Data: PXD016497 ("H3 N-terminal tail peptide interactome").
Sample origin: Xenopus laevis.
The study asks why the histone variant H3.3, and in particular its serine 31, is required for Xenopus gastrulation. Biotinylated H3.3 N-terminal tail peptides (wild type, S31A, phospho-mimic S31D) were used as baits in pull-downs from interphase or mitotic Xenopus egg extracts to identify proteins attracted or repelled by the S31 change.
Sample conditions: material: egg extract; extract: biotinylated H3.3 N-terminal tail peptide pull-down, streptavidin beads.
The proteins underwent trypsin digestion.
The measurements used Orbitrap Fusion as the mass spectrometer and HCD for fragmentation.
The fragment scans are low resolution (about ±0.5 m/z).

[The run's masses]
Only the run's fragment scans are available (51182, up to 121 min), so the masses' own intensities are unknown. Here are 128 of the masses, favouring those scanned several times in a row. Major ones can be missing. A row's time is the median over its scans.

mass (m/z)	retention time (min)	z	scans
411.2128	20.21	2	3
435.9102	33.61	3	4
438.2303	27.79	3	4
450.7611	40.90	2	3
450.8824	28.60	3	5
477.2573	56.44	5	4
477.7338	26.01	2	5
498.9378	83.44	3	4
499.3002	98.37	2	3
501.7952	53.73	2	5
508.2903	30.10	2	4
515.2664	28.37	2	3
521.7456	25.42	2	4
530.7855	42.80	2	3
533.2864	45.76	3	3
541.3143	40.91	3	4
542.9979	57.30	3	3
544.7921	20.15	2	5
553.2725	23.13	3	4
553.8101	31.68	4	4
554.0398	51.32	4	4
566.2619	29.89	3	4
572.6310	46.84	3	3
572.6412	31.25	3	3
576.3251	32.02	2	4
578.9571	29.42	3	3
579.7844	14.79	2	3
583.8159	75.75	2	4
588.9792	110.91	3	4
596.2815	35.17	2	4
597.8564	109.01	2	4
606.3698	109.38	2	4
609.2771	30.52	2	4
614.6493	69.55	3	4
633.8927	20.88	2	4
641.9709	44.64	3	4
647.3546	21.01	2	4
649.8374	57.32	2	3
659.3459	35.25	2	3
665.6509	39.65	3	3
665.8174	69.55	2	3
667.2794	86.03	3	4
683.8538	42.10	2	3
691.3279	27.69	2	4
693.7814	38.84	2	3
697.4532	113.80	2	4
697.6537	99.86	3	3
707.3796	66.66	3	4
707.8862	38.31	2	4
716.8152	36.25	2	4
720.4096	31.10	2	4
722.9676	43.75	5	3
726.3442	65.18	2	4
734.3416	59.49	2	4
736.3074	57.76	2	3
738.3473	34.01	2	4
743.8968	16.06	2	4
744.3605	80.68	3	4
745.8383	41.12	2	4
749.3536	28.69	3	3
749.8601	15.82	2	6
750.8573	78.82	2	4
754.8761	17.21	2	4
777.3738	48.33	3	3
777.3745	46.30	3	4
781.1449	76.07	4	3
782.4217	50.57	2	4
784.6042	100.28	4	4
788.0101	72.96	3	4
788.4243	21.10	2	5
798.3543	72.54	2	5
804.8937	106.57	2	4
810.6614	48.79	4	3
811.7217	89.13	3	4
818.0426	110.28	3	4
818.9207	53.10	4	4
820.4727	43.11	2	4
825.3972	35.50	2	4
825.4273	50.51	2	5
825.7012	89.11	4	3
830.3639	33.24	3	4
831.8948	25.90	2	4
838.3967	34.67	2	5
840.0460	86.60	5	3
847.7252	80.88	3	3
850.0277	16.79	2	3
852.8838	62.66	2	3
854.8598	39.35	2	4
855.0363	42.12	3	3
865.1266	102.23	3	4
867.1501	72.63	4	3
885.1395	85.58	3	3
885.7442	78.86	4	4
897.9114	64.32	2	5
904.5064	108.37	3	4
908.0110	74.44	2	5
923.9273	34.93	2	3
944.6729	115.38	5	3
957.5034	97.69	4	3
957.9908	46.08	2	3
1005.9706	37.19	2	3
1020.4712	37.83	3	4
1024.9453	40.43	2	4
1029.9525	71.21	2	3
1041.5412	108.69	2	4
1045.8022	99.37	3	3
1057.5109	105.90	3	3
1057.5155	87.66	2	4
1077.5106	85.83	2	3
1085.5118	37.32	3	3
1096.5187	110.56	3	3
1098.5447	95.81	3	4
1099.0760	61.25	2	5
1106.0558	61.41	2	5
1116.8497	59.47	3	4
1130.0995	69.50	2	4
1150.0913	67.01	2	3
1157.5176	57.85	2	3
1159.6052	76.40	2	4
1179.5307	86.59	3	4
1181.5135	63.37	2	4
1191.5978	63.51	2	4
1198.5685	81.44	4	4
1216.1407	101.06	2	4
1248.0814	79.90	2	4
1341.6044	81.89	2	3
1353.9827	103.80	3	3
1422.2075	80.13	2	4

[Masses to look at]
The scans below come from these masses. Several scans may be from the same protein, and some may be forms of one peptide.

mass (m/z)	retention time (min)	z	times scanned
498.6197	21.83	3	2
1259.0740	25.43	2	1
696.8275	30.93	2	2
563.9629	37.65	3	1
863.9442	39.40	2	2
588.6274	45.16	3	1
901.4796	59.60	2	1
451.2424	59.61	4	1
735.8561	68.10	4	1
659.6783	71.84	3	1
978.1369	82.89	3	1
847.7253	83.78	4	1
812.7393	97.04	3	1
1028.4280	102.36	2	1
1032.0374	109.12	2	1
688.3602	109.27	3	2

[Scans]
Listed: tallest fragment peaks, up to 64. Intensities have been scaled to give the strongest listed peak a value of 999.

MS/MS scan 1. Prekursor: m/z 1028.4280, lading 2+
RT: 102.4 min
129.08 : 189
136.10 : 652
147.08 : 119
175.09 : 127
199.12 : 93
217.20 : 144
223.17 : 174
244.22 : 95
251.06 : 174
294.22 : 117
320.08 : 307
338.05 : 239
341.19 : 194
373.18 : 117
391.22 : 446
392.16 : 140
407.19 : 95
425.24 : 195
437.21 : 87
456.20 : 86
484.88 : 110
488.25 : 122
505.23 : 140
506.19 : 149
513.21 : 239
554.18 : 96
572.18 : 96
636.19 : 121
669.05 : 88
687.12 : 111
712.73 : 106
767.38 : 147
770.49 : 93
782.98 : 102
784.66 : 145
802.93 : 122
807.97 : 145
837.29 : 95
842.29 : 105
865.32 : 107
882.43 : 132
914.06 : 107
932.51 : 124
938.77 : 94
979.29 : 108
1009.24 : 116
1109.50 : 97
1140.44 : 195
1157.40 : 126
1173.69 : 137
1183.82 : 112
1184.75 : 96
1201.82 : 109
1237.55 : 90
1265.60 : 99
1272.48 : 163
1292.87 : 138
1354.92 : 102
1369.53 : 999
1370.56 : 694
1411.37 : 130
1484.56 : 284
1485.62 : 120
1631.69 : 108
Peptide: SSYSFDPDQFDMMNPFK
Confidence: firm, 99%
Runners-up: -
Peak labels:
294.22	y2
391.22	y3
505.23	y4
636.19	y5
767.38	y6
882.43	y7
1272.48	y10
1369.53	y11
1484.56	y12
1631.69	y13
175.09	b2
338.05	b3
425.24	b4
572.18	b5
687.12	b6
129.08	y1-H2O
373.18	y3-H2O
488.25	y4-NH3
865.32	y7-NH3
1140.44	y9-NH3
932.51	y15-H2O++
320.08	b3-H2O
407.19	b4-H2O
554.18	b5-H2O
147.08	y1 or a2
1157.40	y9 or b10-NH3
136.10	imm(Y)
392.16	y3 13C
1370.56	y11 13C
1485.62	y12 13C

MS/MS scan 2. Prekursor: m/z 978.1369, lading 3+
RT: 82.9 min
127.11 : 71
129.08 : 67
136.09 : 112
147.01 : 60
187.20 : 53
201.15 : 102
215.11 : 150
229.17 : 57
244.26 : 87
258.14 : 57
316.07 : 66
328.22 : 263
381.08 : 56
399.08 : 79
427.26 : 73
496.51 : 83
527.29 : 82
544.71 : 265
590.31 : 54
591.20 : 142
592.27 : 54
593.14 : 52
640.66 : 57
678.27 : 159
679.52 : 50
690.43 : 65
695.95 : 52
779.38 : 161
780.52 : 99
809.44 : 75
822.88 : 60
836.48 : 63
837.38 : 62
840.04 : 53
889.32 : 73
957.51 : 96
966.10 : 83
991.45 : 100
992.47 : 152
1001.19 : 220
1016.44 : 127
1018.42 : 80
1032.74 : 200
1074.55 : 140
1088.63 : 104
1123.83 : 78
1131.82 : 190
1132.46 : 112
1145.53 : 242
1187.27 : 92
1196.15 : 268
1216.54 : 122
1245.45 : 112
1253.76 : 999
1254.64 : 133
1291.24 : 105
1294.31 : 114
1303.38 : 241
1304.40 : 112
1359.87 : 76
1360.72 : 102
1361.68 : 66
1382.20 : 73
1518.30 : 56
Peptide: VDLVDENFSELRGEIAGPPDTPYEGGR
Confidence: firm, 99%
Runners-up: -
Peak labels:
678.27	y6
779.38	y7
991.45	y9
496.51	y9++
1088.63	y10
544.71	y10++
1145.53	y11
1216.54	y12
836.48	y16++
957.51	y18++
1001.19	y19++
1074.55	y20++
1131.82	y21++
1196.15	y22++
1253.76	y23++
1303.38	y24++
1359.87	y25++
215.11	b2
328.22	b3
427.26	b4
1187.27	y22-H2O++
1294.31	y24-H2O++
187.20	a2
992.47	y19-NH3++ or y19-H2O++
136.09	imm(Y)
780.52	y7 13C

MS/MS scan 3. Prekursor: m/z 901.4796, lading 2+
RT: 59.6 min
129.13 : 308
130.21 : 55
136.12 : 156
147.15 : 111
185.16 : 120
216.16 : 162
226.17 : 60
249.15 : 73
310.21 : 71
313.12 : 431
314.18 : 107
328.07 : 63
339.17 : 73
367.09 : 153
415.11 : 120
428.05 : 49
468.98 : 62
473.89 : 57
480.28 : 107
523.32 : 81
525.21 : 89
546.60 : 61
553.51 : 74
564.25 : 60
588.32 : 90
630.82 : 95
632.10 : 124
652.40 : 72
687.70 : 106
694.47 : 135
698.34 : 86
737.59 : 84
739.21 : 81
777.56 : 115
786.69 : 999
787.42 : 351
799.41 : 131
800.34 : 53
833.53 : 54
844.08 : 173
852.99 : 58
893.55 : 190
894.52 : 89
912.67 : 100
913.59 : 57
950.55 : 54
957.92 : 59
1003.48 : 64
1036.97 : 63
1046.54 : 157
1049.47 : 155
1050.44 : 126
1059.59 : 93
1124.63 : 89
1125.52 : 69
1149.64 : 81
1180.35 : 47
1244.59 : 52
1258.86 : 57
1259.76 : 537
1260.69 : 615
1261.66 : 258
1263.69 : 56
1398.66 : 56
Peptide: DDPSKPIHLTAFLGYK
Confidence: firm, 99%
Runners-up: -
Peak labels:
147.15	y1
367.09	y3
480.28	y4
698.34	y6
799.41	y7
912.67	y8
1049.47	y9
1259.76	y11
630.82	y11++
694.47	y12++
786.69	y14++
844.08	y15++
328.07	b3
415.11	b4
1003.48	b9
588.32	b11++
129.13	y1-H2O
777.56	y14-H2O++
525.21	b5-H2O
136.12	imm(Y)
800.34	y7 13C
913.59	y8 13C
1050.44	y9 13C

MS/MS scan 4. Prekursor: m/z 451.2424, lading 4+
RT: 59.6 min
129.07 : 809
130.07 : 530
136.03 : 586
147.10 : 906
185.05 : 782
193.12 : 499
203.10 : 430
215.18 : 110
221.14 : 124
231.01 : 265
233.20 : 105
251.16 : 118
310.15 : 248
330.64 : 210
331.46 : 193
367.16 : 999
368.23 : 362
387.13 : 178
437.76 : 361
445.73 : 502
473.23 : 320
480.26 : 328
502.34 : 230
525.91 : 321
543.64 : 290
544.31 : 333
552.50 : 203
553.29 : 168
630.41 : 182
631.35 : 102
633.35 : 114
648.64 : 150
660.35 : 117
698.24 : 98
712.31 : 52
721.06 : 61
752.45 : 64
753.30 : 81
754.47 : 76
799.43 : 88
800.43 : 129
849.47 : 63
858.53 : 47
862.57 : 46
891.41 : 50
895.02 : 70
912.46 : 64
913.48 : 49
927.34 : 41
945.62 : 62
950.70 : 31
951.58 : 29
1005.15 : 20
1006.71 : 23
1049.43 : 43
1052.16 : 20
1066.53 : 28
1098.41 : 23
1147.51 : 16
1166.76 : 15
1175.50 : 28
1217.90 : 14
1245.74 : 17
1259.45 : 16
The same neutral mass as scan 3, at another charge and at about the same time. Recurring here: that scan's y1, y3, y4, y6, y7, y8, y9 and y11++.
Peptide: DDPSKPIHLTAFLGYK
Confidence: firm, 99%
Runners-up: -
Peak labels:
147.10	y1
310.15	y2
367.16	y3
480.26	y4
698.24	y6
799.43	y7
912.46	y8
1049.43	y9
630.41	y11++
231.01	b2
753.30	b7
445.73	b8++
502.34	b9++
1175.50	b11
129.07	y1-H2O
203.10	a2
387.13	a4
552.50	b10++ or b15+++
136.03	imm(Y)
368.23	y3 13C

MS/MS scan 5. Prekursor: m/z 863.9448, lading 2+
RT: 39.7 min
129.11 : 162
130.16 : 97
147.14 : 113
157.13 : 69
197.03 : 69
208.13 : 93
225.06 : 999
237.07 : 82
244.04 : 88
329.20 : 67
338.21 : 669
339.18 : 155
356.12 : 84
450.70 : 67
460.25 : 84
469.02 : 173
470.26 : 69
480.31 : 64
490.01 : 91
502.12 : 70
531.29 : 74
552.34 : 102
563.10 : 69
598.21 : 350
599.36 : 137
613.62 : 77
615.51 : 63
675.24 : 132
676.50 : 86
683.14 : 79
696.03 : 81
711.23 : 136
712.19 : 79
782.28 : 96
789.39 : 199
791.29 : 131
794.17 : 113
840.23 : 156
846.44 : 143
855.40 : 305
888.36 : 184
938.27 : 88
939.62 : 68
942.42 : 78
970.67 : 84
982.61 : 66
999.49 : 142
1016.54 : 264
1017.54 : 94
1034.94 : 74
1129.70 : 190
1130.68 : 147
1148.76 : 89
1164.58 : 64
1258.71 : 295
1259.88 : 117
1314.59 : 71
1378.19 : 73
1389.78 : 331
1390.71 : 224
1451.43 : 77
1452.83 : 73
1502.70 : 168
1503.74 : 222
Peptide: SHLMEIQVNGGTIAEK
Confidence: firm, 99%
Runners-up: -
Peak labels:
147.14	y1
460.25	y4
675.24	y7
789.39	y8
888.36	y9
1016.54	y10
1129.70	y11
1258.71	y12
1389.78	y13
1502.70	y14
225.06	b2
338.21	b3
469.02	b4
598.21	b5
711.23	b6
938.27	b8
129.11	y1-H2O
329.20	y3-H2O
999.49	y10-NH3
197.03	a2
683.14	a6
599.36	b5 13C
712.19	b6 13C
1017.54	y10 13C
1130.68	y11 13C
1259.88	y12 13C
1390.71	y13 13C

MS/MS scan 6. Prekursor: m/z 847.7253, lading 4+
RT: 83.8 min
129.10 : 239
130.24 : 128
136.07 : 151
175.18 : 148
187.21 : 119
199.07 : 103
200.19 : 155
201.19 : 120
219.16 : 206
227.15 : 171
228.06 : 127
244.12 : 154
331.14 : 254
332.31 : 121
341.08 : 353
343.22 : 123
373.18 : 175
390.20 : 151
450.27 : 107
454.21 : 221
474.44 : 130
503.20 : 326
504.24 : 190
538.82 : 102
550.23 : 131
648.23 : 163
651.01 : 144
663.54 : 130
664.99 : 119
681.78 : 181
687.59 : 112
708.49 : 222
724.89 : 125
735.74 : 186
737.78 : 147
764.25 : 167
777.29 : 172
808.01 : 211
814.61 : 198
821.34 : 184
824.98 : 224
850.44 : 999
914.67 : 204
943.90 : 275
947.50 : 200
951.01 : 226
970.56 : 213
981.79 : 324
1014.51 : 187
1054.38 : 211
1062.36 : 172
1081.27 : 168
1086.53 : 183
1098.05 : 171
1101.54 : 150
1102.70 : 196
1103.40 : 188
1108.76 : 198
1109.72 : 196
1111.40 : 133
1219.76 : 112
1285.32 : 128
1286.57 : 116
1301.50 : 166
Peptide: none found

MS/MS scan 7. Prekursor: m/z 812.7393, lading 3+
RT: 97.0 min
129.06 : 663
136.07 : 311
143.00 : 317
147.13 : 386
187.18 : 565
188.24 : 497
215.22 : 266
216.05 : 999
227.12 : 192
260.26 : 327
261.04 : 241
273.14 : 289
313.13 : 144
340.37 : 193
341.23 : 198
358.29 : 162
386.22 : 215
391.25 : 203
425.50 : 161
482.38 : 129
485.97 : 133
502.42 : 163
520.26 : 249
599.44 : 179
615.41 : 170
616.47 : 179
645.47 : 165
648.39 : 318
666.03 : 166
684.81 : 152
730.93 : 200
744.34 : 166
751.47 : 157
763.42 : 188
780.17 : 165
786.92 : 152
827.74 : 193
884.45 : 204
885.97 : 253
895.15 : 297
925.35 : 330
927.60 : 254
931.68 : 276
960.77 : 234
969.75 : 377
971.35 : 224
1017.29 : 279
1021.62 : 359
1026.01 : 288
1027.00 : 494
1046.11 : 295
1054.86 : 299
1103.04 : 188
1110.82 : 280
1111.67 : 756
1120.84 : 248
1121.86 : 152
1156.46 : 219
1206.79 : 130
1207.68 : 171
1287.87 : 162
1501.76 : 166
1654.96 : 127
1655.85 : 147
Peptide: no peptide assigned

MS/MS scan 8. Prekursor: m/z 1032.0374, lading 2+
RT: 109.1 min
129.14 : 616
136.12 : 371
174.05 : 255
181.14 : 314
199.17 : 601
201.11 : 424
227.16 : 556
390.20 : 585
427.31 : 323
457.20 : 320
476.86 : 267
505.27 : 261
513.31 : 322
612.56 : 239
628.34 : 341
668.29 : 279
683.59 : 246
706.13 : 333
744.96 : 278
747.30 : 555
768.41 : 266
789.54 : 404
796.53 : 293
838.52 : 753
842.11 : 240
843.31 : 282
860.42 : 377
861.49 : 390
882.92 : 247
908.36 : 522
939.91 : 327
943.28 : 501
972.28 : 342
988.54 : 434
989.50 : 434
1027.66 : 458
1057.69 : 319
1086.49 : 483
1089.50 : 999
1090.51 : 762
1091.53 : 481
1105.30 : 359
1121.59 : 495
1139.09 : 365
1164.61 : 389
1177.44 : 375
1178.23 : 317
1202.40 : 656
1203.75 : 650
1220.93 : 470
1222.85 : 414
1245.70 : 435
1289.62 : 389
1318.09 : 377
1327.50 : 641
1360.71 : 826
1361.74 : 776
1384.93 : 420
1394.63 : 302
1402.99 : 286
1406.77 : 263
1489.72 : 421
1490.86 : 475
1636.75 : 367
Peptide: IIAEFEGTITQILEDSQR
Confidence: firm, 99%
Runners-up: -
Peak labels:
390.20	y3
505.27	y4
747.30	y6
860.42	y7
988.54	y8
1089.50	y9
1360.71	y12
1489.72	y13
1636.75	y14
227.16	b2
427.31	b4
861.49	b8
1203.75	b11
199.17	a2
843.31	b8-H2O or y7-NH3
1090.51	y9 13C
1361.74	y12 13C
1490.86	y13 13C

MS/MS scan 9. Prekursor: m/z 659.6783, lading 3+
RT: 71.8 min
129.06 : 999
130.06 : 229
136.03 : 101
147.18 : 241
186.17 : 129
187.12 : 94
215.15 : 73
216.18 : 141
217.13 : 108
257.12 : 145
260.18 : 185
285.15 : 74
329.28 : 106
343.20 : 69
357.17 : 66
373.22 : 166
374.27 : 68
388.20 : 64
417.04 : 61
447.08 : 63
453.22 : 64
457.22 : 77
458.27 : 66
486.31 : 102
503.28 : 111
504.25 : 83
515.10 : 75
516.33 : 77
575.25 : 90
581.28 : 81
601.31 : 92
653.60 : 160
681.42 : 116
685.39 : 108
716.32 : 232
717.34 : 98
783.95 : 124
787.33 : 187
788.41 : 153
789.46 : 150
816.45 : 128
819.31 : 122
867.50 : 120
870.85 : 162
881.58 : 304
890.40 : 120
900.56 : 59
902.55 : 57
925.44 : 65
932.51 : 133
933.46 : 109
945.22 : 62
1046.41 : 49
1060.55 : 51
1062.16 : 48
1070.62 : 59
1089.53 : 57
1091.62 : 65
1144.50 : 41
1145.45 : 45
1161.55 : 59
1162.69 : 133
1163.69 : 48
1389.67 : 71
Peptide: SKENDELTKICDDLILK
Confidence: firm, 99%
Runners-up: -
Peak labels:
147.18	y1
260.18	y2
373.22	y3
486.31	y4
601.31	y5
716.32	y6
819.31	y7
932.51	y8
1060.55	y9
1161.55	y10
581.28	y10++
388.20	y10+++
881.58	y15++
216.18	b2
816.45	b7
129.06	y1-H2O
685.39	b6-H2O
717.34	y6 13C

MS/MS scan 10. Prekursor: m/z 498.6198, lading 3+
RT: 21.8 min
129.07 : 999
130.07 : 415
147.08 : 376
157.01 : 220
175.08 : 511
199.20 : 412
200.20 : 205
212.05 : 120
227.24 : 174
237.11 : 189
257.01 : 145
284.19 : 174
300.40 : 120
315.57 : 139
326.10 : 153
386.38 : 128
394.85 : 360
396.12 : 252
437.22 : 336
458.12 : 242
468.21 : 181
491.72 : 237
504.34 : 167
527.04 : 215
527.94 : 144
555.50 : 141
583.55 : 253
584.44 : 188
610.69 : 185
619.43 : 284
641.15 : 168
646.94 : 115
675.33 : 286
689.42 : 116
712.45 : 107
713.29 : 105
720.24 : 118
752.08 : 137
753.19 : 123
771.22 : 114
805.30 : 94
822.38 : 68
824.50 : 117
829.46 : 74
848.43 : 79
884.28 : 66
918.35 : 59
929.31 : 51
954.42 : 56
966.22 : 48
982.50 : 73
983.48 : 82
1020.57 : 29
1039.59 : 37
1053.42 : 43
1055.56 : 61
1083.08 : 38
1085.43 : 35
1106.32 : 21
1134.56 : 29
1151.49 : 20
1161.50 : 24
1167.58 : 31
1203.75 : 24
Peptide: GAQAIASALKEGLHK
Confidence: firm, 99%
Runners-up: -
Peak labels:
147.08	y1
284.19	y2
199.20	y3++
824.50	y7
982.50	y9
491.72	y9++
1053.42	y10
619.43	y12++
257.01	b3
300.40	b7++
437.22	y4-NH3
129.07	b2 or y1-H2O
583.55	y5 or y11++

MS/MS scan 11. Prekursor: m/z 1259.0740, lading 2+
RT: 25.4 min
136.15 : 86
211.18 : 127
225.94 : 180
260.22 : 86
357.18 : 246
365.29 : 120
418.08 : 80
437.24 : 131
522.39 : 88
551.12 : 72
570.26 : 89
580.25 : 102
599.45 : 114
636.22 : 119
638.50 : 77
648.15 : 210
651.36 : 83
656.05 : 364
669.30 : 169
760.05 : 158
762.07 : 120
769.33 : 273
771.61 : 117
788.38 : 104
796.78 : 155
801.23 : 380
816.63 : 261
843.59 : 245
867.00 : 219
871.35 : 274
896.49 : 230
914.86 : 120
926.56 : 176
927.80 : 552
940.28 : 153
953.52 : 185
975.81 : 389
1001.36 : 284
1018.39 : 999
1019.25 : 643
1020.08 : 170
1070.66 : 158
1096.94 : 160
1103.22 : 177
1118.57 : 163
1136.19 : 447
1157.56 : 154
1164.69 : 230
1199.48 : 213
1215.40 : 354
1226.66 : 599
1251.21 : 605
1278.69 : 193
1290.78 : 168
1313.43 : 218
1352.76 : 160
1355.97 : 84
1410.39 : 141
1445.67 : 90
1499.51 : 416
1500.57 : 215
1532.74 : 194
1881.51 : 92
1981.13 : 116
Peptide: unassigned

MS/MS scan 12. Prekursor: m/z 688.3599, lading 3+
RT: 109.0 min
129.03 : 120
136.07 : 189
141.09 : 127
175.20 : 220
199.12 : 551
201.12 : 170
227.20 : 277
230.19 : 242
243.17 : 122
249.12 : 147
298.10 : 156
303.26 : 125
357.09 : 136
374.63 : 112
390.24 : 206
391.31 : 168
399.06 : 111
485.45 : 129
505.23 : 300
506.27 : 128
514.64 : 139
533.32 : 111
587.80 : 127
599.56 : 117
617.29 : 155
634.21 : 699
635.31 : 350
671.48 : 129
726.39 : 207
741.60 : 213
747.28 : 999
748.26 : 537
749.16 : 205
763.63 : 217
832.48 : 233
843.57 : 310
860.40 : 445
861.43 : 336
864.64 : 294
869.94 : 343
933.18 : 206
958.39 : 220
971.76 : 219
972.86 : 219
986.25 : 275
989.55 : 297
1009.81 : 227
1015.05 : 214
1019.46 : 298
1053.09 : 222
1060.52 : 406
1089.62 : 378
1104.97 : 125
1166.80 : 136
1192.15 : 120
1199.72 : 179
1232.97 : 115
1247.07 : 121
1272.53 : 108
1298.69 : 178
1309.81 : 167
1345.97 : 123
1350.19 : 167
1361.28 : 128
The same neutral mass as scan 8, in a different charge state and at about the same time. Shared peaks include that scan's b2, y3, y4, y6, y7 and y9.
Peptide: IIAEFEGTITQILEDSQR
Confidence: firm, 99%
Runners-up: -
Peak labels:
175.20	y1
303.26	y2
390.24	y3
505.23	y4
634.21	y5
747.28	y6
860.40	y7
1089.62	y9
227.20	b2
298.10	b3
617.29	y5-NH3
1298.69	b12-H2O
199.12	a2
506.27	y4 13C
635.31	y5 13C
748.26	y6 13C

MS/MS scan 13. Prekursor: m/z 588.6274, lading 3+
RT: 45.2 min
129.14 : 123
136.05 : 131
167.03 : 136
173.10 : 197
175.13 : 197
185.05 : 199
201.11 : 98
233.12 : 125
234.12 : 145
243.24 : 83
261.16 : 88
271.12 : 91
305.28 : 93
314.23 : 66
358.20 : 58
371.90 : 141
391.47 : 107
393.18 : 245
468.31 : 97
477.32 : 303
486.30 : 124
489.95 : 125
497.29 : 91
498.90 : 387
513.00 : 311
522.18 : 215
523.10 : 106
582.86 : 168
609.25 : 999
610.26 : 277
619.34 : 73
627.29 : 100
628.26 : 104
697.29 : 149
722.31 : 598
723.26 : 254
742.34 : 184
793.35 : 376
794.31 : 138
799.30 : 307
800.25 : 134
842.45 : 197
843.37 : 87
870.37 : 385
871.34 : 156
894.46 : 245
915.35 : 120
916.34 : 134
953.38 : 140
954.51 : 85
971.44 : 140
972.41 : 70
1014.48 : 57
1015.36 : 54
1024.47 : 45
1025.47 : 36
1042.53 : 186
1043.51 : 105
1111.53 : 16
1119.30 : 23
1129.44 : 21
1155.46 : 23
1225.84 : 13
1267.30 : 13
Peptide: NRLENDGATALSEAFR
Confidence: firm, 99%
Runners-up: -
Peak labels:
175.13	y1
393.18	y3
522.18	y4
609.25	y5
722.31	y6
793.35	y7
894.46	y8
271.12	b2
136.05	b2++
627.29	b5
314.23	b5++
742.34	b6
371.90	b6++
799.30	b7
870.37	b8
971.44	b9
486.30	b9++
1042.53	b10
1155.46	b11
953.38	b9-H2O
477.32	b9-H2O++
1024.47	b10-H2O
1014.48	a10
305.28	y5++ or b5-H2O++
582.86	parent-H2O+++
723.26	y6 13C
794.31	y7 13C
800.25	b7 13C
871.34	b8 13C
954.51	b9-H2O 13C
972.41	b9 13C
1025.47	b10-H2O 13C
1043.51	b10 13C

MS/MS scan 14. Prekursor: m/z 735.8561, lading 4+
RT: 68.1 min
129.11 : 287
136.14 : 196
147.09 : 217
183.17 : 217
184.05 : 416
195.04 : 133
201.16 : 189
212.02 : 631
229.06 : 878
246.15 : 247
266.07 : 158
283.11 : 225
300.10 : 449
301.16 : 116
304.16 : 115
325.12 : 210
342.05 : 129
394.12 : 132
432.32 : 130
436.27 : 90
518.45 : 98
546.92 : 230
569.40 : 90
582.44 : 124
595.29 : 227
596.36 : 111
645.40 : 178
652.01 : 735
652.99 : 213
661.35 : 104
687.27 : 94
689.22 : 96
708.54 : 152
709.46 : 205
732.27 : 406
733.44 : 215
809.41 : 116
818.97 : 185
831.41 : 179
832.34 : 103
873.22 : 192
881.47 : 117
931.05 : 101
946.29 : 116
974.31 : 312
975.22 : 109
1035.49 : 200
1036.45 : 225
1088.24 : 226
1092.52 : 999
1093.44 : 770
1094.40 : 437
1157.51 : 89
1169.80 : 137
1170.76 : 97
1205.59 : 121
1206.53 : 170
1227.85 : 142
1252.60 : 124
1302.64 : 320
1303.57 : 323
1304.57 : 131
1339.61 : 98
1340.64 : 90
Peptide: NNASTDYDLSDKSINPLGGFVHYGEVK
Confidence: firm, 99%
Runners-up: -
Peak labels:
147.09	y1
246.15	y2
432.32	y4
595.29	y5
732.27	y6
831.41	y7
1035.49	y9
518.45	y9++
1092.52	y10
546.92	y10++
1205.59	y11
1302.64	y12
652.01	y12++
809.41	y15++
873.22	y16++
582.44	y16+++
974.31	y18++
1088.24	y20++
1169.80	y21++
229.06	b2
300.10	b3
129.11	y1-H2O
212.02	b2-NH3
283.11	b3-NH3
201.16	a2
136.14	imm(Y)
596.36	y5 13C
733.44	y6 13C
832.34	y7 13C
1093.44	y10 13C
1303.57	y12 13C

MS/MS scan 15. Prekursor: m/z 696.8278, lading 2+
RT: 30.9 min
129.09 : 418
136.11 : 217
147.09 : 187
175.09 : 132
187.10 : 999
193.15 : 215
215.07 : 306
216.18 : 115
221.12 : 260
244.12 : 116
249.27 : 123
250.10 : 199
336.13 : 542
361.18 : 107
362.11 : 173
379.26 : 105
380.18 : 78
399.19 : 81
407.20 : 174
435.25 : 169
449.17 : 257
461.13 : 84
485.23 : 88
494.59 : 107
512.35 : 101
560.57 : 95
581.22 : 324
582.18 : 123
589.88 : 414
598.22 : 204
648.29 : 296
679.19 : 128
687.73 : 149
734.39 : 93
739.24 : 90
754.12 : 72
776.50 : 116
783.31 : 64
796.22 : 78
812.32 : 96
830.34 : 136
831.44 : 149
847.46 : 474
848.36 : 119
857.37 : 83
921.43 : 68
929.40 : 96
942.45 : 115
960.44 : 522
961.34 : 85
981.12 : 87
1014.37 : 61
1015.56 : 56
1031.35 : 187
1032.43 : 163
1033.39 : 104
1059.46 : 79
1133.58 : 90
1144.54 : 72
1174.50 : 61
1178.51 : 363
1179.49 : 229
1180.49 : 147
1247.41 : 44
Peptide: TIFAEHISDECK
Confidence: firm, 99%
Runners-up: -
Peak labels:
147.09	y1
250.10	y2
379.26	y3
581.22	y5
831.44	y7
960.44	y8
1031.35	y9
1178.51	y10
589.88	y10++
215.07	b2
812.32	b7
129.09	y1-H2O
361.18	y3-H2O
187.10	a2
362.11	b3 or y3-NH3
687.73	parent-H2O++
582.18	y5 13C
961.34	y8 13C
1179.49	y10 13C

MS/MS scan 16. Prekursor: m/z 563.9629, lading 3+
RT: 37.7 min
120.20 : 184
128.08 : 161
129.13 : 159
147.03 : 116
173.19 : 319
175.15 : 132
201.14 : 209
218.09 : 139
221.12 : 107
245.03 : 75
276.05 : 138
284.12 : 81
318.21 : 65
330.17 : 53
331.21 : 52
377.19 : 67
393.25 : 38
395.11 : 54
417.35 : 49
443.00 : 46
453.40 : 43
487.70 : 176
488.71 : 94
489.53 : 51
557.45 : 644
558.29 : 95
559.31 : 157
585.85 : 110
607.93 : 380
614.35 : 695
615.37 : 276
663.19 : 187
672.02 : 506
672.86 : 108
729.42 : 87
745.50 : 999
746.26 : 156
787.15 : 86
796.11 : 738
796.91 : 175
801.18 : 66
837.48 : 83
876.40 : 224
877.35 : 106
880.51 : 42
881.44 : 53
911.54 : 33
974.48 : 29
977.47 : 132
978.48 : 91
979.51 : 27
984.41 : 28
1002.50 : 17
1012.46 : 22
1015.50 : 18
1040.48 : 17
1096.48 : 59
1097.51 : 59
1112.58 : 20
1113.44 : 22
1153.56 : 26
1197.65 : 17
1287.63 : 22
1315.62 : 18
Peptide: VTFQTPMRDPQTLR
Confidence: firm, 99%
Runners-up: -
Peak labels:
175.15	y1
614.35	y5
729.42	y6
1113.44	y9
557.45	y9++
607.93	y10++
672.02	y11++
745.50	y12++
796.11	y13++
201.14	b2
1096.48	y9-NH3
787.15	y13-H2O++
330.17	b3-H2O
559.31	b5-H2O
173.19	a2
120.20	imm(F)
615.37	y5 13C

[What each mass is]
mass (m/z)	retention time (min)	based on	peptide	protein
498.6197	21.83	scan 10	GAQAIASALKEGLHK	rangap1.L
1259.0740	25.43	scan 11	unassigned	-
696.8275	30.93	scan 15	TIFAEHISDECK	rpl3.L
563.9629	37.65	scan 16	VTFQTPMRDPQTLR	tacc3
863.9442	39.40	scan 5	SHLMEIQVNGGTIAEK	rpl3.L
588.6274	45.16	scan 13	NRLENDGATALSEAFR	rangap1.L
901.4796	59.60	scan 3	DDPSKPIHLTAFLGYK	rpl3.L
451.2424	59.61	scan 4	DDPSKPIHLTAFLGYK	rpl3.L
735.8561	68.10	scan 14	NNASTDYDLSDKSINPLGGFVHYGEVK	rpl3.L
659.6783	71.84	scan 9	SKENDELTKICDDLILK	a variant or close relative of tacc3
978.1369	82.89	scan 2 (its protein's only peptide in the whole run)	VDLVDENFSELRGEIAGPPDTPYEGGR	ube2k.S (rests on one peptide)
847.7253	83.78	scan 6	unassigned	-
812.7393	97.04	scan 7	unassigned	-
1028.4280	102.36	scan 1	SSYSFDPDQFDMMNPFK	tacc3
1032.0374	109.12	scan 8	IIAEFEGTITQILEDSQR	tacc3
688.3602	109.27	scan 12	IIAEFEGTITQILEDSQR	tacc3

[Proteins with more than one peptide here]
- Scans 1, 8, 9, 12 and 16: 4 peptides of Transforming acidic coiled-coil-containing protein 3 (tacc3, Q9PTG8) or of its close relatives.
- Scans 3, 4, 5, 14 and 15: 4 peptides of Large ribosomal subunit protein uL3 (rpl3.L, Q7ZYR1). These scans cover residues 35-50, 104-115, 178-193 and 301-327 of its 403 residues.
- Scans 10 and 13: 2 peptides of Ran GTPase-activating protein 1 (rangap1.L, Q7ZY43). These scans cover residues 190-205 and 280-294 of its 584 residues.